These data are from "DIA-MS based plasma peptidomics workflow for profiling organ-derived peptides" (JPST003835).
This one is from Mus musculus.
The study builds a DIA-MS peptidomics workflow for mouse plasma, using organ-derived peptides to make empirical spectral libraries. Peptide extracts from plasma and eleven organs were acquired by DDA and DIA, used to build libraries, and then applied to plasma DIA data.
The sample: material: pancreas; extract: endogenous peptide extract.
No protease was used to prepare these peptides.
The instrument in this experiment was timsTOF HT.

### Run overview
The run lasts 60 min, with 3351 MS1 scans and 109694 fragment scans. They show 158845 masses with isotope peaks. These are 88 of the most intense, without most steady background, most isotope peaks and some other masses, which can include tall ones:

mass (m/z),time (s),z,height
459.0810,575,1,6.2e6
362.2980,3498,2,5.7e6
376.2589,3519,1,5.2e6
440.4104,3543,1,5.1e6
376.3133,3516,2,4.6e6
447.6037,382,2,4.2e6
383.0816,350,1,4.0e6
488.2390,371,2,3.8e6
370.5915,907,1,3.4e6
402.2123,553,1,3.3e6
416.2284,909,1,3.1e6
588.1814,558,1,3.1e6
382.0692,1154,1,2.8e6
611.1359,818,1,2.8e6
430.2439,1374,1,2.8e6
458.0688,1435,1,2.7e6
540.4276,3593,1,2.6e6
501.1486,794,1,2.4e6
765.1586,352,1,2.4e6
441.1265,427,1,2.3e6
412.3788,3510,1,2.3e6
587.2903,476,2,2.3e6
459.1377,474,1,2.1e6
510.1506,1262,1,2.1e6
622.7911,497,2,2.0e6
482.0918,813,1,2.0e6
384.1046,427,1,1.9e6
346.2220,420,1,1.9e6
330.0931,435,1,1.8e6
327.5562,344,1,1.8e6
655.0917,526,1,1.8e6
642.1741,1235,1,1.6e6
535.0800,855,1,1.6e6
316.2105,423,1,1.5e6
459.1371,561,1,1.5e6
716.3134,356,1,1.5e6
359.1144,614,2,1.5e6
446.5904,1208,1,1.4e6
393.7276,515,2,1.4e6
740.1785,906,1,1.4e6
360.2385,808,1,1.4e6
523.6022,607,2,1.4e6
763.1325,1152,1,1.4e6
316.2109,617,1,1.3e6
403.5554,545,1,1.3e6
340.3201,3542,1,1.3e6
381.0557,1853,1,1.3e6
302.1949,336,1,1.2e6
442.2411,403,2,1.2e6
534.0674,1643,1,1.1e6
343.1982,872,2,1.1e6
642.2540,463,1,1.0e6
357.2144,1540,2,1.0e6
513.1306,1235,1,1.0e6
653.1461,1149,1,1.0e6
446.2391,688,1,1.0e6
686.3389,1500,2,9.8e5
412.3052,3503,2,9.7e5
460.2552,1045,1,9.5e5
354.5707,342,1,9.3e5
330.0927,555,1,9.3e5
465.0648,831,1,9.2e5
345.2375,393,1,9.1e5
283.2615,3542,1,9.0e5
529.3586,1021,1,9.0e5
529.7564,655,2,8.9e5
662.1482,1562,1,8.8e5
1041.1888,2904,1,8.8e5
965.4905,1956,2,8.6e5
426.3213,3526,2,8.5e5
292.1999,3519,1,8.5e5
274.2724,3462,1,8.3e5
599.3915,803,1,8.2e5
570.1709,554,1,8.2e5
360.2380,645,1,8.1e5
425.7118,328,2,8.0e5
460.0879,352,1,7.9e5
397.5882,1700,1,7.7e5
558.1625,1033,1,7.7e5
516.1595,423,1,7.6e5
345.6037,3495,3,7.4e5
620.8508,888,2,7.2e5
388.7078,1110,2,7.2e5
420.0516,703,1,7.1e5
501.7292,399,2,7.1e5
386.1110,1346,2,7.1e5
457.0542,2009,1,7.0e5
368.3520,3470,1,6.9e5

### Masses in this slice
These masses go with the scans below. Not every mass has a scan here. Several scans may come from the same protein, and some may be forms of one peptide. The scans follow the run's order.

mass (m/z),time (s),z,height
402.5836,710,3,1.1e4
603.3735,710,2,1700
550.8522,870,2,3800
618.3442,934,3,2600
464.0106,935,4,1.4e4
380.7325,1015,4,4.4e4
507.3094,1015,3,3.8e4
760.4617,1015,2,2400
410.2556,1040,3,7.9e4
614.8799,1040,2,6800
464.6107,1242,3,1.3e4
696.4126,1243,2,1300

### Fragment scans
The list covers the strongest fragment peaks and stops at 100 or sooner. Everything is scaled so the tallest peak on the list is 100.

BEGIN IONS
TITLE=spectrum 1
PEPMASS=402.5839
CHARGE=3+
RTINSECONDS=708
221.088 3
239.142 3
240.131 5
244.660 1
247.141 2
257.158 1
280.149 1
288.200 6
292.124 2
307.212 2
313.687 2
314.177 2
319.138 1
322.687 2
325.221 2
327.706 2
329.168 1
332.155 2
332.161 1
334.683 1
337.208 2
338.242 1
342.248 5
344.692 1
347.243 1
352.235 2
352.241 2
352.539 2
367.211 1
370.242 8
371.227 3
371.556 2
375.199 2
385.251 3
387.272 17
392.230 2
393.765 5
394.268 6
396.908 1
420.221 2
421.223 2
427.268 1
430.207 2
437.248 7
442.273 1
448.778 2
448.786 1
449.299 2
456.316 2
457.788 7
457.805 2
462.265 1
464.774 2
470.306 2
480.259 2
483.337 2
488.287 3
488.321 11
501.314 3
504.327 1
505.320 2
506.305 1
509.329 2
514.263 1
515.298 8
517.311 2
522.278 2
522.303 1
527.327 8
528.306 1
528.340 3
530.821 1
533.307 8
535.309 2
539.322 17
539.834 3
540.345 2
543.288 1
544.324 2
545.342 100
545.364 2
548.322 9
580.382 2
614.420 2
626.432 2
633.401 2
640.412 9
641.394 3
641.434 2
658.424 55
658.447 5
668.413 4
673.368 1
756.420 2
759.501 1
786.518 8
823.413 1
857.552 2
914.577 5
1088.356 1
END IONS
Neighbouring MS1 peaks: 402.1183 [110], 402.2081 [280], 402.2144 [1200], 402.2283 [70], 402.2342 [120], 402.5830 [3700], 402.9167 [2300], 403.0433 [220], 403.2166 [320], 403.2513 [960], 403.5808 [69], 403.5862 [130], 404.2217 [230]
Peptide: KYGAKLGTVIR
Confidence: 0.99
Competing matches: nothing close
From: Pancreatic alpha-amylase 2a5 (Amy2a5, P00688)
Interpreted peaks: y4++ (244.660); int. GAK (257.158); y2 (288.200); b6-NH3++ (322.687); b3-NH3 (332.161); y3-NH3 (370.242); int. LGTV (371.227); y7-NH3++ (385.251); y3 (387.272); a4 (392.230); y7++ (393.765); precursor-NH3+++ (396.908); b4 (420.221); y9-H2O++ (448.786); y9++ (457.788); y4-H2O (470.306); y4 (488.321); y5-H2O (527.327); y5-NH3 (528.306); y10-NH3++ (530.821); y10++ (539.322); y5 (545.342); b5 (548.322); y6-H2O (640.412); y6-NH3 (641.394); y6 (658.424); y7 (786.518); y8 (857.552); y9 (914.577)

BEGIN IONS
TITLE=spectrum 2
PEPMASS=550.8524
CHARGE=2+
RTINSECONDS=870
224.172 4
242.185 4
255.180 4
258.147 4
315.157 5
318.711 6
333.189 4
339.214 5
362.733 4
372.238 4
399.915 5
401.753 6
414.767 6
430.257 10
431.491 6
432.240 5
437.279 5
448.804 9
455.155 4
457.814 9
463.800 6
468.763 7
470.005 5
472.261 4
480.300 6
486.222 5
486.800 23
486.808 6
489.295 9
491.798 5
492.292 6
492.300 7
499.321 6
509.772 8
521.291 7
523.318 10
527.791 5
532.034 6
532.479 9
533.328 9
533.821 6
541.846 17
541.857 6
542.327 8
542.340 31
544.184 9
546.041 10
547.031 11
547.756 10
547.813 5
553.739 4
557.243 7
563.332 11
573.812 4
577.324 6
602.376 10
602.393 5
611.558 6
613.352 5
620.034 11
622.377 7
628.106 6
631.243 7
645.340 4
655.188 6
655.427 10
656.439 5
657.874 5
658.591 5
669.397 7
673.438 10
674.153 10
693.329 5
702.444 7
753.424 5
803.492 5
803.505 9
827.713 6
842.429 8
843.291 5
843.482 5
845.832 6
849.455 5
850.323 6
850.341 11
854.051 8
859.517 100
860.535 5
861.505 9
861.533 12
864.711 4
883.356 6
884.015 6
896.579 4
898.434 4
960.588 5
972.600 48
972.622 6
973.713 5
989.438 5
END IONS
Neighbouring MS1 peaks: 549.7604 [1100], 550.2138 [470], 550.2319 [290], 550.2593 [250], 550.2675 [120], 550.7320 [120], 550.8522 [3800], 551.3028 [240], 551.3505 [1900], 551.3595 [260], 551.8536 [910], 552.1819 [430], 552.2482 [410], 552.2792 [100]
Peptide: KLGTVIRKW
Confidence: 0.99
Competing matches: nothing close
From: Pancreatic alpha-amylase 2a5 (Amy2a5, P00688)
Interpreted peaks: b2-H2O (224.172); b2 (242.185); y2 (333.189); y6++ (401.753); y7++ (430.257); b8++ (448.804); y3-NH3 (472.261); y8++ (486.800); y3 (489.295); b5 (499.321); precursor-H2O++ (541.846); precursor-NH3++ (542.340); y4 (602.376); y7 (859.517); y8 (972.600)

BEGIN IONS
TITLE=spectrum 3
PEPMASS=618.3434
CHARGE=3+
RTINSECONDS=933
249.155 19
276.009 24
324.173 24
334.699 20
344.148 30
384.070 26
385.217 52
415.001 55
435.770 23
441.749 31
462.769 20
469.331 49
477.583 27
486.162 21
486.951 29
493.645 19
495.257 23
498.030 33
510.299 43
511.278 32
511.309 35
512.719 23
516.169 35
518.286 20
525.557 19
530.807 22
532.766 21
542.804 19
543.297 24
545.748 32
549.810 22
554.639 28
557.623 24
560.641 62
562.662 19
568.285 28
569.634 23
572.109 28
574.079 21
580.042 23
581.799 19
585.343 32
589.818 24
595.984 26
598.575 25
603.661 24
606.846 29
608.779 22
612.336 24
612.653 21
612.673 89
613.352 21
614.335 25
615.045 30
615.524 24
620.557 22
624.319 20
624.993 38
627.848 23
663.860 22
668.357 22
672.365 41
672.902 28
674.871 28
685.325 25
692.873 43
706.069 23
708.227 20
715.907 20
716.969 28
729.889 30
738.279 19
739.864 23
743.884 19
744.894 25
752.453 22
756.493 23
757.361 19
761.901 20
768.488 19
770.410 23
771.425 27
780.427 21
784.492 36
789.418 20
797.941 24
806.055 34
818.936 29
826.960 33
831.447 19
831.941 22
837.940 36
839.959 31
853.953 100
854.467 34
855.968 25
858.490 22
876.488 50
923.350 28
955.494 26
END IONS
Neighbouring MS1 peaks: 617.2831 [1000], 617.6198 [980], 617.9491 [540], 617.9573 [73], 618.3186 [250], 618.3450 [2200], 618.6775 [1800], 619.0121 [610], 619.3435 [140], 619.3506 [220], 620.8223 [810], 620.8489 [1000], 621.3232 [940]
Peptide: TVIRKWNGEKMSYLK
Confidence: 0.99
Competing matches: nothing close
From: Pancreatic alpha-amylase 2a5 (Amy2a5, P00688)
Interpreted peaks: y6++ (385.217); y4 (510.299); b9++ (542.804); b10++ (606.846); precursor-H2O+++ (612.336); precursor-NH3+++ (612.673); b11-NH3++ (663.860); b11++ (672.365); a6 (756.493); y12-NH3++ (761.901); y12++ (770.410); b6 (784.492); y13++ (826.960); b14++ (853.953); y14++ (876.488); y8 (955.494)

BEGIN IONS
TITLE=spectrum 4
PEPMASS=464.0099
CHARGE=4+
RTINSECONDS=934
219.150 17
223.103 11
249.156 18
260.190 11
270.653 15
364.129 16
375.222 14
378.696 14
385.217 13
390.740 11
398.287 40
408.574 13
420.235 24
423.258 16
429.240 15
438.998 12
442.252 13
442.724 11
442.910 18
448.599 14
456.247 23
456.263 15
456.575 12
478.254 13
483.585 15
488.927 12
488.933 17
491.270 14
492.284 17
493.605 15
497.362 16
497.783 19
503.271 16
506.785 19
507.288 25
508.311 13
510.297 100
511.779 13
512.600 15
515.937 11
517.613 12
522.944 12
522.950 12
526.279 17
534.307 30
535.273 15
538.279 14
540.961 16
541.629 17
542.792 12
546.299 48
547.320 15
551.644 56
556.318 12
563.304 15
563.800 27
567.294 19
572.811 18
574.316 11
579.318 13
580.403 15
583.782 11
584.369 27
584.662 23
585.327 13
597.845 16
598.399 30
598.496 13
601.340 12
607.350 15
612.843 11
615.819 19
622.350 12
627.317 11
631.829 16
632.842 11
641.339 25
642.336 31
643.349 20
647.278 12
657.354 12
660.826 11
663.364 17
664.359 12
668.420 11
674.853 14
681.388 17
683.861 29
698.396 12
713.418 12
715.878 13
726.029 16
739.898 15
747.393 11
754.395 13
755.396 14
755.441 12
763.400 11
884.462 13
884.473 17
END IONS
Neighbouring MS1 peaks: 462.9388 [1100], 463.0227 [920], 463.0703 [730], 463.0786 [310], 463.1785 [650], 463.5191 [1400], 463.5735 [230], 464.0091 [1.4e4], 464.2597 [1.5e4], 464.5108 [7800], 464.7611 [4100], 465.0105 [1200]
Same neutral mass as scan 3, in a different charge state and at about the same time. Shared peaks include that scan's b9++, y4 and y6++.
Peptide: TVIRKWNGEKMSYLK
Confidence: 0.99
Competing matches: nothing close
From: Pancreatic alpha-amylase 2a5 (Amy2a5, P00688)
Interpreted peaks: y6++ (385.217); int. IRK (398.287); y3 (423.258); y8++ (478.254); y4-H2O (492.284); y4 (510.297); y9++ (535.273); b9++ (542.792); y13+++ (551.644); b5-H2O (580.403); int. IRKW (584.369); y14+++ (584.662); int. RKWN (585.327); b10-H2O++ (597.845); b5 (598.399); y5 (641.339); b11-H2O++ (663.364); b12++ (715.878)

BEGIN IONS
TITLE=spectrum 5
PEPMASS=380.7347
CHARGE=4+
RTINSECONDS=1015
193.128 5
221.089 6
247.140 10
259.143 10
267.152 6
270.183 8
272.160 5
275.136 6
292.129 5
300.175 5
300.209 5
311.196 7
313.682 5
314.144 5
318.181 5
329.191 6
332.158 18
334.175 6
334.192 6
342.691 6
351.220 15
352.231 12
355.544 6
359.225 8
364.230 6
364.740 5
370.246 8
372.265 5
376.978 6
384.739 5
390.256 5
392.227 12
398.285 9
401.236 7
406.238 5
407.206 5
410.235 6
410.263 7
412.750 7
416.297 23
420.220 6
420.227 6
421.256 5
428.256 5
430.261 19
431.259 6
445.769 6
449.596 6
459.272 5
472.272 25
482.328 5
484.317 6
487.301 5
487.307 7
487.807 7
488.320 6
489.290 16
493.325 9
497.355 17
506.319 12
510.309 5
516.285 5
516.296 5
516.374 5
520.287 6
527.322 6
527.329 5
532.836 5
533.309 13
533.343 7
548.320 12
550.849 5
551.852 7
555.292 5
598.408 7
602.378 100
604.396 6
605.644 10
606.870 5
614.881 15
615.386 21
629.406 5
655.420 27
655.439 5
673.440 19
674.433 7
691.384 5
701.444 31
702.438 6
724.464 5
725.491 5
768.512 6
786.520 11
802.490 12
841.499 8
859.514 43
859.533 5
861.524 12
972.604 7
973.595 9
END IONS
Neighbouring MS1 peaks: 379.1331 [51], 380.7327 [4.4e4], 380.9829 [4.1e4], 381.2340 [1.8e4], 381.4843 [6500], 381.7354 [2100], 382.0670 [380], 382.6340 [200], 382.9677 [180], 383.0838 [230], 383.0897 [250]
Relative to scan 1, the neutral mass is about 314.18 Da heavier. The peaks in common include scan 1's b4 and b5. Shifted by that mass: scan 1's y2 to 602.378 (y4 here), y3 to 701.444 (y5 here), y4 to 802.490 (y6 here), y5 to 859.514 (y7 here), y6 to 972.604 (y8 here).
Peptide: KYGAKLGTVIRKW
Confidence: 0.99
Competing matches: nothing close
From: Pancreatic alpha-amylase 2a5 (Amy2a5, P00688)
Interpreted peaks: int. LGT (272.160); b2-NH3 (275.136); int. YGA (292.129); b3-NH3 (332.158); y5++ (351.220); int. GAKL (370.246); a4 (392.227); int. IRK (398.285); b8-H2O++ (401.236); b8++ (410.235); y11+++ (410.263); b4 (420.227); y7-H2O++ (421.256); y7++ (430.261); y3-NH3 (472.272); y3 (489.290); int. VIRK (497.355); b5 (548.320); y9++ (550.849); y4 (602.378); y11++ (614.881); y11++ isotope (615.386); y5 (701.444); y6 (802.490); y7-H2O (841.499); y7 (859.514); y8 (972.604)

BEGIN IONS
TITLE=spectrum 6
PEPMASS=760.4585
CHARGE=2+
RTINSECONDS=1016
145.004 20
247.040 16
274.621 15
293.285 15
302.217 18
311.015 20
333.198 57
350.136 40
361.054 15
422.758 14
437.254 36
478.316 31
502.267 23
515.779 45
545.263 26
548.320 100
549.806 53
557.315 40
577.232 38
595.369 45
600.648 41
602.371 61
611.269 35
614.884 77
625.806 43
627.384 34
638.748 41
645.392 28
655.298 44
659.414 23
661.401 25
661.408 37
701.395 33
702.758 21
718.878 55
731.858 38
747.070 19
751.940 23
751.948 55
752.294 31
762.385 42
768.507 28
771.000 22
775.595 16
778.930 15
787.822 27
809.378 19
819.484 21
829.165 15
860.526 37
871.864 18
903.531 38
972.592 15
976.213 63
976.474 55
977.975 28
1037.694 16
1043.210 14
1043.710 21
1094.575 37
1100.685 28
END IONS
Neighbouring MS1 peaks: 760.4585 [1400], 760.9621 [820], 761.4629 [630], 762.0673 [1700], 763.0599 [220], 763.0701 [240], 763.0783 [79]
The same neutral mass as scan 5, at another charge and at about the same time. The peaks in common include that scan's b5, y4, y8 and y11++.
Peptide: KYGAKLGTVIRKW
Confidence: 0.95
Competing matches: nothing close
From: Pancreatic alpha-amylase 2a5 (Amy2a5, P00688)
Interpreted peaks: y2 (333.198); b5 (548.320); y4 (602.371); y11++ (614.884); b6 (661.401); b7-NH3 (701.395); precursor-NH3++ (751.948); b8 (819.484); y8 (972.592); y9 (1100.685)

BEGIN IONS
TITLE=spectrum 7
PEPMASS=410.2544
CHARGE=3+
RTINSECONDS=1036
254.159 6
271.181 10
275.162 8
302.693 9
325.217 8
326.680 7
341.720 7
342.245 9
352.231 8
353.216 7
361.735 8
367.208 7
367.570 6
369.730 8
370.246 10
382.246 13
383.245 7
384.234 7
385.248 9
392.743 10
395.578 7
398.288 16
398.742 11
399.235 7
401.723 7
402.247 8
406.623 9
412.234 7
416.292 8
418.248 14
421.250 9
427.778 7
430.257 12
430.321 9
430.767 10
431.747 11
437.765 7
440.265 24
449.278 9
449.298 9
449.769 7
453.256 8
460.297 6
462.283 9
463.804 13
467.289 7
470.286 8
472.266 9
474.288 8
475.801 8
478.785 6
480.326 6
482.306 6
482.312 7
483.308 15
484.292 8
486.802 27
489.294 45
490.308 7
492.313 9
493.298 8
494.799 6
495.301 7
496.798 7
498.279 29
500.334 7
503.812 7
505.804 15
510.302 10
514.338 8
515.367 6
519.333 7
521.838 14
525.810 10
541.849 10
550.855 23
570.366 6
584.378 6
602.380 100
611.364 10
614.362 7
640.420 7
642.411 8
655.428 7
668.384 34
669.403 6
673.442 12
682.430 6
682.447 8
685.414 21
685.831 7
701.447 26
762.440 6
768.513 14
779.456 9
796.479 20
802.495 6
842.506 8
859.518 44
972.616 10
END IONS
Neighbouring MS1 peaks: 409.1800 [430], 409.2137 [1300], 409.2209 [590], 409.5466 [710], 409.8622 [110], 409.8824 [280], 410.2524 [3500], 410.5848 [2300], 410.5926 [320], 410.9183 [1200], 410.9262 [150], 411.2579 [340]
Relative to scan 2, this peptide measures about 128.05 Da heavier. The peaks in common include scan 2's y3, y4, y7, y7++ and y8++. Moved by the same mass: scan 2's b2 to 370.246 (b4 here).
Peptide: GAKLGTVIRKW
Confidence: 0.99
Competing matches: nothing close
From: Pancreatic alpha-amylase 2a5 (Amy2a5, P00688)
Interpreted peaks: b4-H2O (352.231); b4-NH3 (353.216); b8-H2O++ (361.735); y9+++ (367.570); b4 (370.246); y6-H2O++ (392.743); int. IRK (398.288); y7-H2O++ (421.250); y7++ (430.257); y3-NH3 (472.266); y8++ (486.802); y3 (489.294); b6-H2O (510.302); y9-H2O++ (541.849); y9++ (550.855); y4 (602.380); y5 (701.447); y6 (802.495); y7 (859.518)

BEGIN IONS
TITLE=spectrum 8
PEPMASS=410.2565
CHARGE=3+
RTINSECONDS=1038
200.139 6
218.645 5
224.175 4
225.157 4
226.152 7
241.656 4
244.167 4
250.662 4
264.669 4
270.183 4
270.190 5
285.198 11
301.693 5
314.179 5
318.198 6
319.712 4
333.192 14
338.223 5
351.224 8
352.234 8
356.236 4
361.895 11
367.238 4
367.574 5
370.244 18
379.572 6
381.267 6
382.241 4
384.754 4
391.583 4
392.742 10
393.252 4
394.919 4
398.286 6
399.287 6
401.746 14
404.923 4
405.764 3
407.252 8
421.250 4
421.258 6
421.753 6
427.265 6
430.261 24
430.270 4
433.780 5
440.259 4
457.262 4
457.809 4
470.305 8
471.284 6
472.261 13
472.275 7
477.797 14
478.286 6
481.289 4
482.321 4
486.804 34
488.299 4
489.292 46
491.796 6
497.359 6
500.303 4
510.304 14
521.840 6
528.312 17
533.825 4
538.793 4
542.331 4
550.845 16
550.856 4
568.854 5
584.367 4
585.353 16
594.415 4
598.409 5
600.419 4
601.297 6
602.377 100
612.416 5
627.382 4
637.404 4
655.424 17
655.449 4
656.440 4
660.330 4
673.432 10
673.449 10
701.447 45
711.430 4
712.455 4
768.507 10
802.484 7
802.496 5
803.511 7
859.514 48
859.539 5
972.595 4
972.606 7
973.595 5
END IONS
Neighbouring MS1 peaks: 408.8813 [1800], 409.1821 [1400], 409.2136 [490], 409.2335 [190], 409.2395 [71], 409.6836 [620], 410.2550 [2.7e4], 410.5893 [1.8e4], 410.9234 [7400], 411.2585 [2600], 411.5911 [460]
Same precursor as scan 7 and at about the same time. Recurring here: that scan's y3, y4, y5, y6, y7, y7++, y8++ and y9++.
Peptide: GAKLGTVIRKW
Confidence: 0.99
Competing matches: nothing close
From: Pancreatic alpha-amylase 2a5 (Amy2a5, P00688)
Interpreted peaks: int. AK (200.139); int. IR (270.190); y4++ (301.693); y2 (333.192); y5++ (351.224); b4-H2O (352.234); b4 (370.244); y6-H2O++ (392.742); int. IRK (398.286); y6++ (401.746); y7-H2O++ (421.258); y7-NH3++ (421.753); b5 (427.265); y7++ (430.261); int. TVIR (470.305); y3-H2O (471.284); y3-NH3 (472.261); y8-H2O++ (477.797); y8-NH3++ (478.286); y8++ (486.804); y3 (489.292); int. VIRK (497.359); b6-H2O (510.304); b6 (528.312); y9-NH3++ (542.331); y9++ (550.856); y4-H2O (584.367); y4-NH3 (585.353); y4 (602.377); b7 (627.382); y5 (701.447); y6 (802.496); y7 (859.514); y8 (972.595)

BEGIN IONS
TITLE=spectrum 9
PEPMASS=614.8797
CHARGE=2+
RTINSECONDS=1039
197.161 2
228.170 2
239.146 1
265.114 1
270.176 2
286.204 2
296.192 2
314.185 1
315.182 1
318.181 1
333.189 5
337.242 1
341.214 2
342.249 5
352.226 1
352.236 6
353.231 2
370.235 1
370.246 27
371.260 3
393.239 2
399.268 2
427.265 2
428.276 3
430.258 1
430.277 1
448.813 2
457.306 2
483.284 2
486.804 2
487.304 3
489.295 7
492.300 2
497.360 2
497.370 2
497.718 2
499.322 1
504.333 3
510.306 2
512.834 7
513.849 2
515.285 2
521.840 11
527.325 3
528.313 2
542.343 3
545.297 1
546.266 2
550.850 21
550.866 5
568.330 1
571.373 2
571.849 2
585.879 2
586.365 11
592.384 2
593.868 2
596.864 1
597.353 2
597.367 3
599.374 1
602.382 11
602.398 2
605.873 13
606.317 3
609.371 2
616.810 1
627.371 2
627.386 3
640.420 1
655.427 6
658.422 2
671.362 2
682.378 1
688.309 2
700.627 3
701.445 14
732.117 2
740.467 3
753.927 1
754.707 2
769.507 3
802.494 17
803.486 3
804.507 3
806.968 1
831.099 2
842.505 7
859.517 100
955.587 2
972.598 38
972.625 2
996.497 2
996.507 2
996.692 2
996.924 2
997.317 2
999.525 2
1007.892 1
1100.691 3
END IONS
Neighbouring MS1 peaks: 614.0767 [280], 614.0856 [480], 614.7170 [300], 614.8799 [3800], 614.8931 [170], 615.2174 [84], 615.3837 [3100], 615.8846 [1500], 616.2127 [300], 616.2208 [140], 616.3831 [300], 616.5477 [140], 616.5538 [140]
The same neutral mass as scan 8, in a different charge state and at about the same time. The peaks in common include scan 8's y4, y5, y6, y7, y7++, y8, y8++ and y9++.
Peptide: GAKLGTVIRKW
Confidence: 0.99
Competing matches: nothing close
From: Pancreatic alpha-amylase 2a5 (Amy2a5, P00688)
Interpreted peaks: b3-H2O (239.146); y2-H2O (315.182); y2 (333.189); a4 (342.249); b4-H2O (352.236); b4 (370.246); y6-NH3++ (393.239); a5 (399.268); b5 (427.265); y7++ (430.258); y8++ (486.804); y3 (489.295); b6-H2O (510.306); b10++ (512.834); b6 (528.313); y9-NH3++ (542.343); y9++ (550.850); y10++ (586.365); y4 (602.382); precursor-H2O++ (605.873); b7-H2O (609.371); b7 (627.386); y5 (701.445); b8 (740.467); y6 (802.494); y7 (859.517); y8 (972.598); y9 (1100.691)

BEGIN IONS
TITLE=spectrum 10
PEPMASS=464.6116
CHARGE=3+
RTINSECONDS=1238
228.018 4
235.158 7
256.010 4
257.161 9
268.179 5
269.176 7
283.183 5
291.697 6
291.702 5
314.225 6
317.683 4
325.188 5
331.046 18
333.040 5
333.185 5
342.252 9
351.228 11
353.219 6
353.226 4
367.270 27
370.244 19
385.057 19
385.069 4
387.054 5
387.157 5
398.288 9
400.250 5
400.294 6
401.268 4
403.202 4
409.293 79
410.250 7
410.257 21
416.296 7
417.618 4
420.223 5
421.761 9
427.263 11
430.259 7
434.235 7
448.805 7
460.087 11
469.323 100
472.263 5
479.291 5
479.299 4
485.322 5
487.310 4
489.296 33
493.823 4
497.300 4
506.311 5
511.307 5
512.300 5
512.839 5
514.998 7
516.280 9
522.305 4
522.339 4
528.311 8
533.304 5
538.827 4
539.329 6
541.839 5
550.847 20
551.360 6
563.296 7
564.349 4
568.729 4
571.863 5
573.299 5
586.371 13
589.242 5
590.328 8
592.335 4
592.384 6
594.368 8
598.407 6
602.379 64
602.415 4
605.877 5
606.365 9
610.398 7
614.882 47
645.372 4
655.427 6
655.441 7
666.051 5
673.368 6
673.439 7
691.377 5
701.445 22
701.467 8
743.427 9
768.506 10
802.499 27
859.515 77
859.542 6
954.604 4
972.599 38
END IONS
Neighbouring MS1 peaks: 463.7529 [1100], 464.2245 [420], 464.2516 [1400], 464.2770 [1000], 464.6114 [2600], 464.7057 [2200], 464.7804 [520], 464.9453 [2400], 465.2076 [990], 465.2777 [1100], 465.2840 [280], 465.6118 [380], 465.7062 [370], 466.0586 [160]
Relative to scan 6, this peptide measures about 128.09 Da lighter. The peaks in common include that scan's y4, y8 and y11++. Moved by the same mass: that scan's b5 to 420.223 (b4 here), b6 to 533.304 (b5 here).
Peptide: YGAKLGTVIRKW
Confidence: 0.99
Competing matches: nothing close
From: Pancreatic alpha-amylase 2a5 (Amy2a5, P00688)
Interpreted peaks: int. GAK (257.161); y5++ (351.228); int. GAKL (370.244); int. IRK (398.288); b4-NH3 (403.202); y11+++ (410.257); b4 (420.223); y7++ (430.259); y3-NH3 (472.263); y3 (489.296); b5-NH3 (516.280); b5 (533.304); y9-H2O++ (541.839); y9++ (550.847); b6-NH3 (573.299); y10++ (586.371); b6 (590.328); b11++ (594.368); y4 (602.379); y11-H2O++ (605.877); y11-NH3++ (606.365); y11++ (614.882); b7-H2O (673.368); b7 (691.377); y5 (701.445); y6 (802.499); y7 (859.515); y8-H2O (954.604); y8 (972.599)

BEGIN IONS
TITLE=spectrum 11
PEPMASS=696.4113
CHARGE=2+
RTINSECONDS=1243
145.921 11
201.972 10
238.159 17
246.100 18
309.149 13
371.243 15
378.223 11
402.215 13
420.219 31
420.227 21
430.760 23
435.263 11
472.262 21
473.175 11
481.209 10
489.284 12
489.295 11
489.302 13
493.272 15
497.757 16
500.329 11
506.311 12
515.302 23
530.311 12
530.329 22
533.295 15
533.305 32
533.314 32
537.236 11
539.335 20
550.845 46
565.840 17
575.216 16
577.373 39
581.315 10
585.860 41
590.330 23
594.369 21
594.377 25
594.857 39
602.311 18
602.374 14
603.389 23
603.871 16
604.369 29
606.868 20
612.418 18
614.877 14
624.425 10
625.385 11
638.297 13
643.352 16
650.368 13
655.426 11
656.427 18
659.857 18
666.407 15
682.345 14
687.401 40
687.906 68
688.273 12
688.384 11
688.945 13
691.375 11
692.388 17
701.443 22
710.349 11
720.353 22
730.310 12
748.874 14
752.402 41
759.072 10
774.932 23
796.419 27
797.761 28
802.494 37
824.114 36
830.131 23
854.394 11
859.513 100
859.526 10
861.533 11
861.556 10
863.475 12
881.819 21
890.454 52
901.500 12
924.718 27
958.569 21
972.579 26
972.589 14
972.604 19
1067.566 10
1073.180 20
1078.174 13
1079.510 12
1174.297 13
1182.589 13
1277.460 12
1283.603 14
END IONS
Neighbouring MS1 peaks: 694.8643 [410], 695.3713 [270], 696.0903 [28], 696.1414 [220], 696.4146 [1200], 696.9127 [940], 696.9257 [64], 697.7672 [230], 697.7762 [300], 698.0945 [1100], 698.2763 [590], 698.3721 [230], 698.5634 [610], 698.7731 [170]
Same neutral mass as scan 10, in a different charge state and at about the same time. Shared peaks include scan 10's y3, y4, y5, y6, y7, y8, y9++ and y11++.
Peptide: YGAKLGTVIRKW
Confidence: 0.99
Competing matches: nothing close
From: Pancreatic alpha-amylase 2a5 (Amy2a5, P00688)
Interpreted peaks: b4-H2O (402.215); b4 (420.227); y3-NH3 (472.262); y3 (489.295); b5-H2O (515.302); b10++ (530.311); b5 (533.305); y9++ (550.845); y10-H2O++ (577.373); b11-NH3++ (585.860); b6 (590.330); b11++ (594.369); y4 (602.374); y11++ (614.877); precursor-H2O++ (687.401); precursor-NH3++ (687.906); b7 (691.375); y5 (701.443); y6 (802.494); y7 (859.513); y8 (972.604)

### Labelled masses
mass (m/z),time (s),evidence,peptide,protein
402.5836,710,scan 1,KYGAKLGTVIR,Amy2a5
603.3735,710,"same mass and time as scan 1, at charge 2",KYGAKLGTVIR,Amy2a5
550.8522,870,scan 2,KLGTVIRKW,Amy2a5
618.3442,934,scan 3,TVIRKWNGEKMSYLK,Amy2a5
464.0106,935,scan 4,TVIRKWNGEKMSYLK,Amy2a5
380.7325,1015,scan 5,KYGAKLGTVIRKW,Amy2a5
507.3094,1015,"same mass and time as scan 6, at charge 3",KYGAKLGTVIRKW,Amy2a5
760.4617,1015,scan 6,KYGAKLGTVIRKW,Amy2a5
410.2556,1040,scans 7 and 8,GAKLGTVIRKW,Amy2a5
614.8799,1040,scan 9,GAKLGTVIRKW,Amy2a5
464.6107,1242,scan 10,YGAKLGTVIRKW,Amy2a5
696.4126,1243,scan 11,YGAKLGTVIRKW,Amy2a5

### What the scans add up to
- Scans 1, 2, 3, 4, 5, 6, 7, 8, 9, 10 and 11: 6 peptides of Pancreatic alpha-amylase 2a5 (Amy2a5, P00688). These scans cover residues 269-290 of its 508 residues.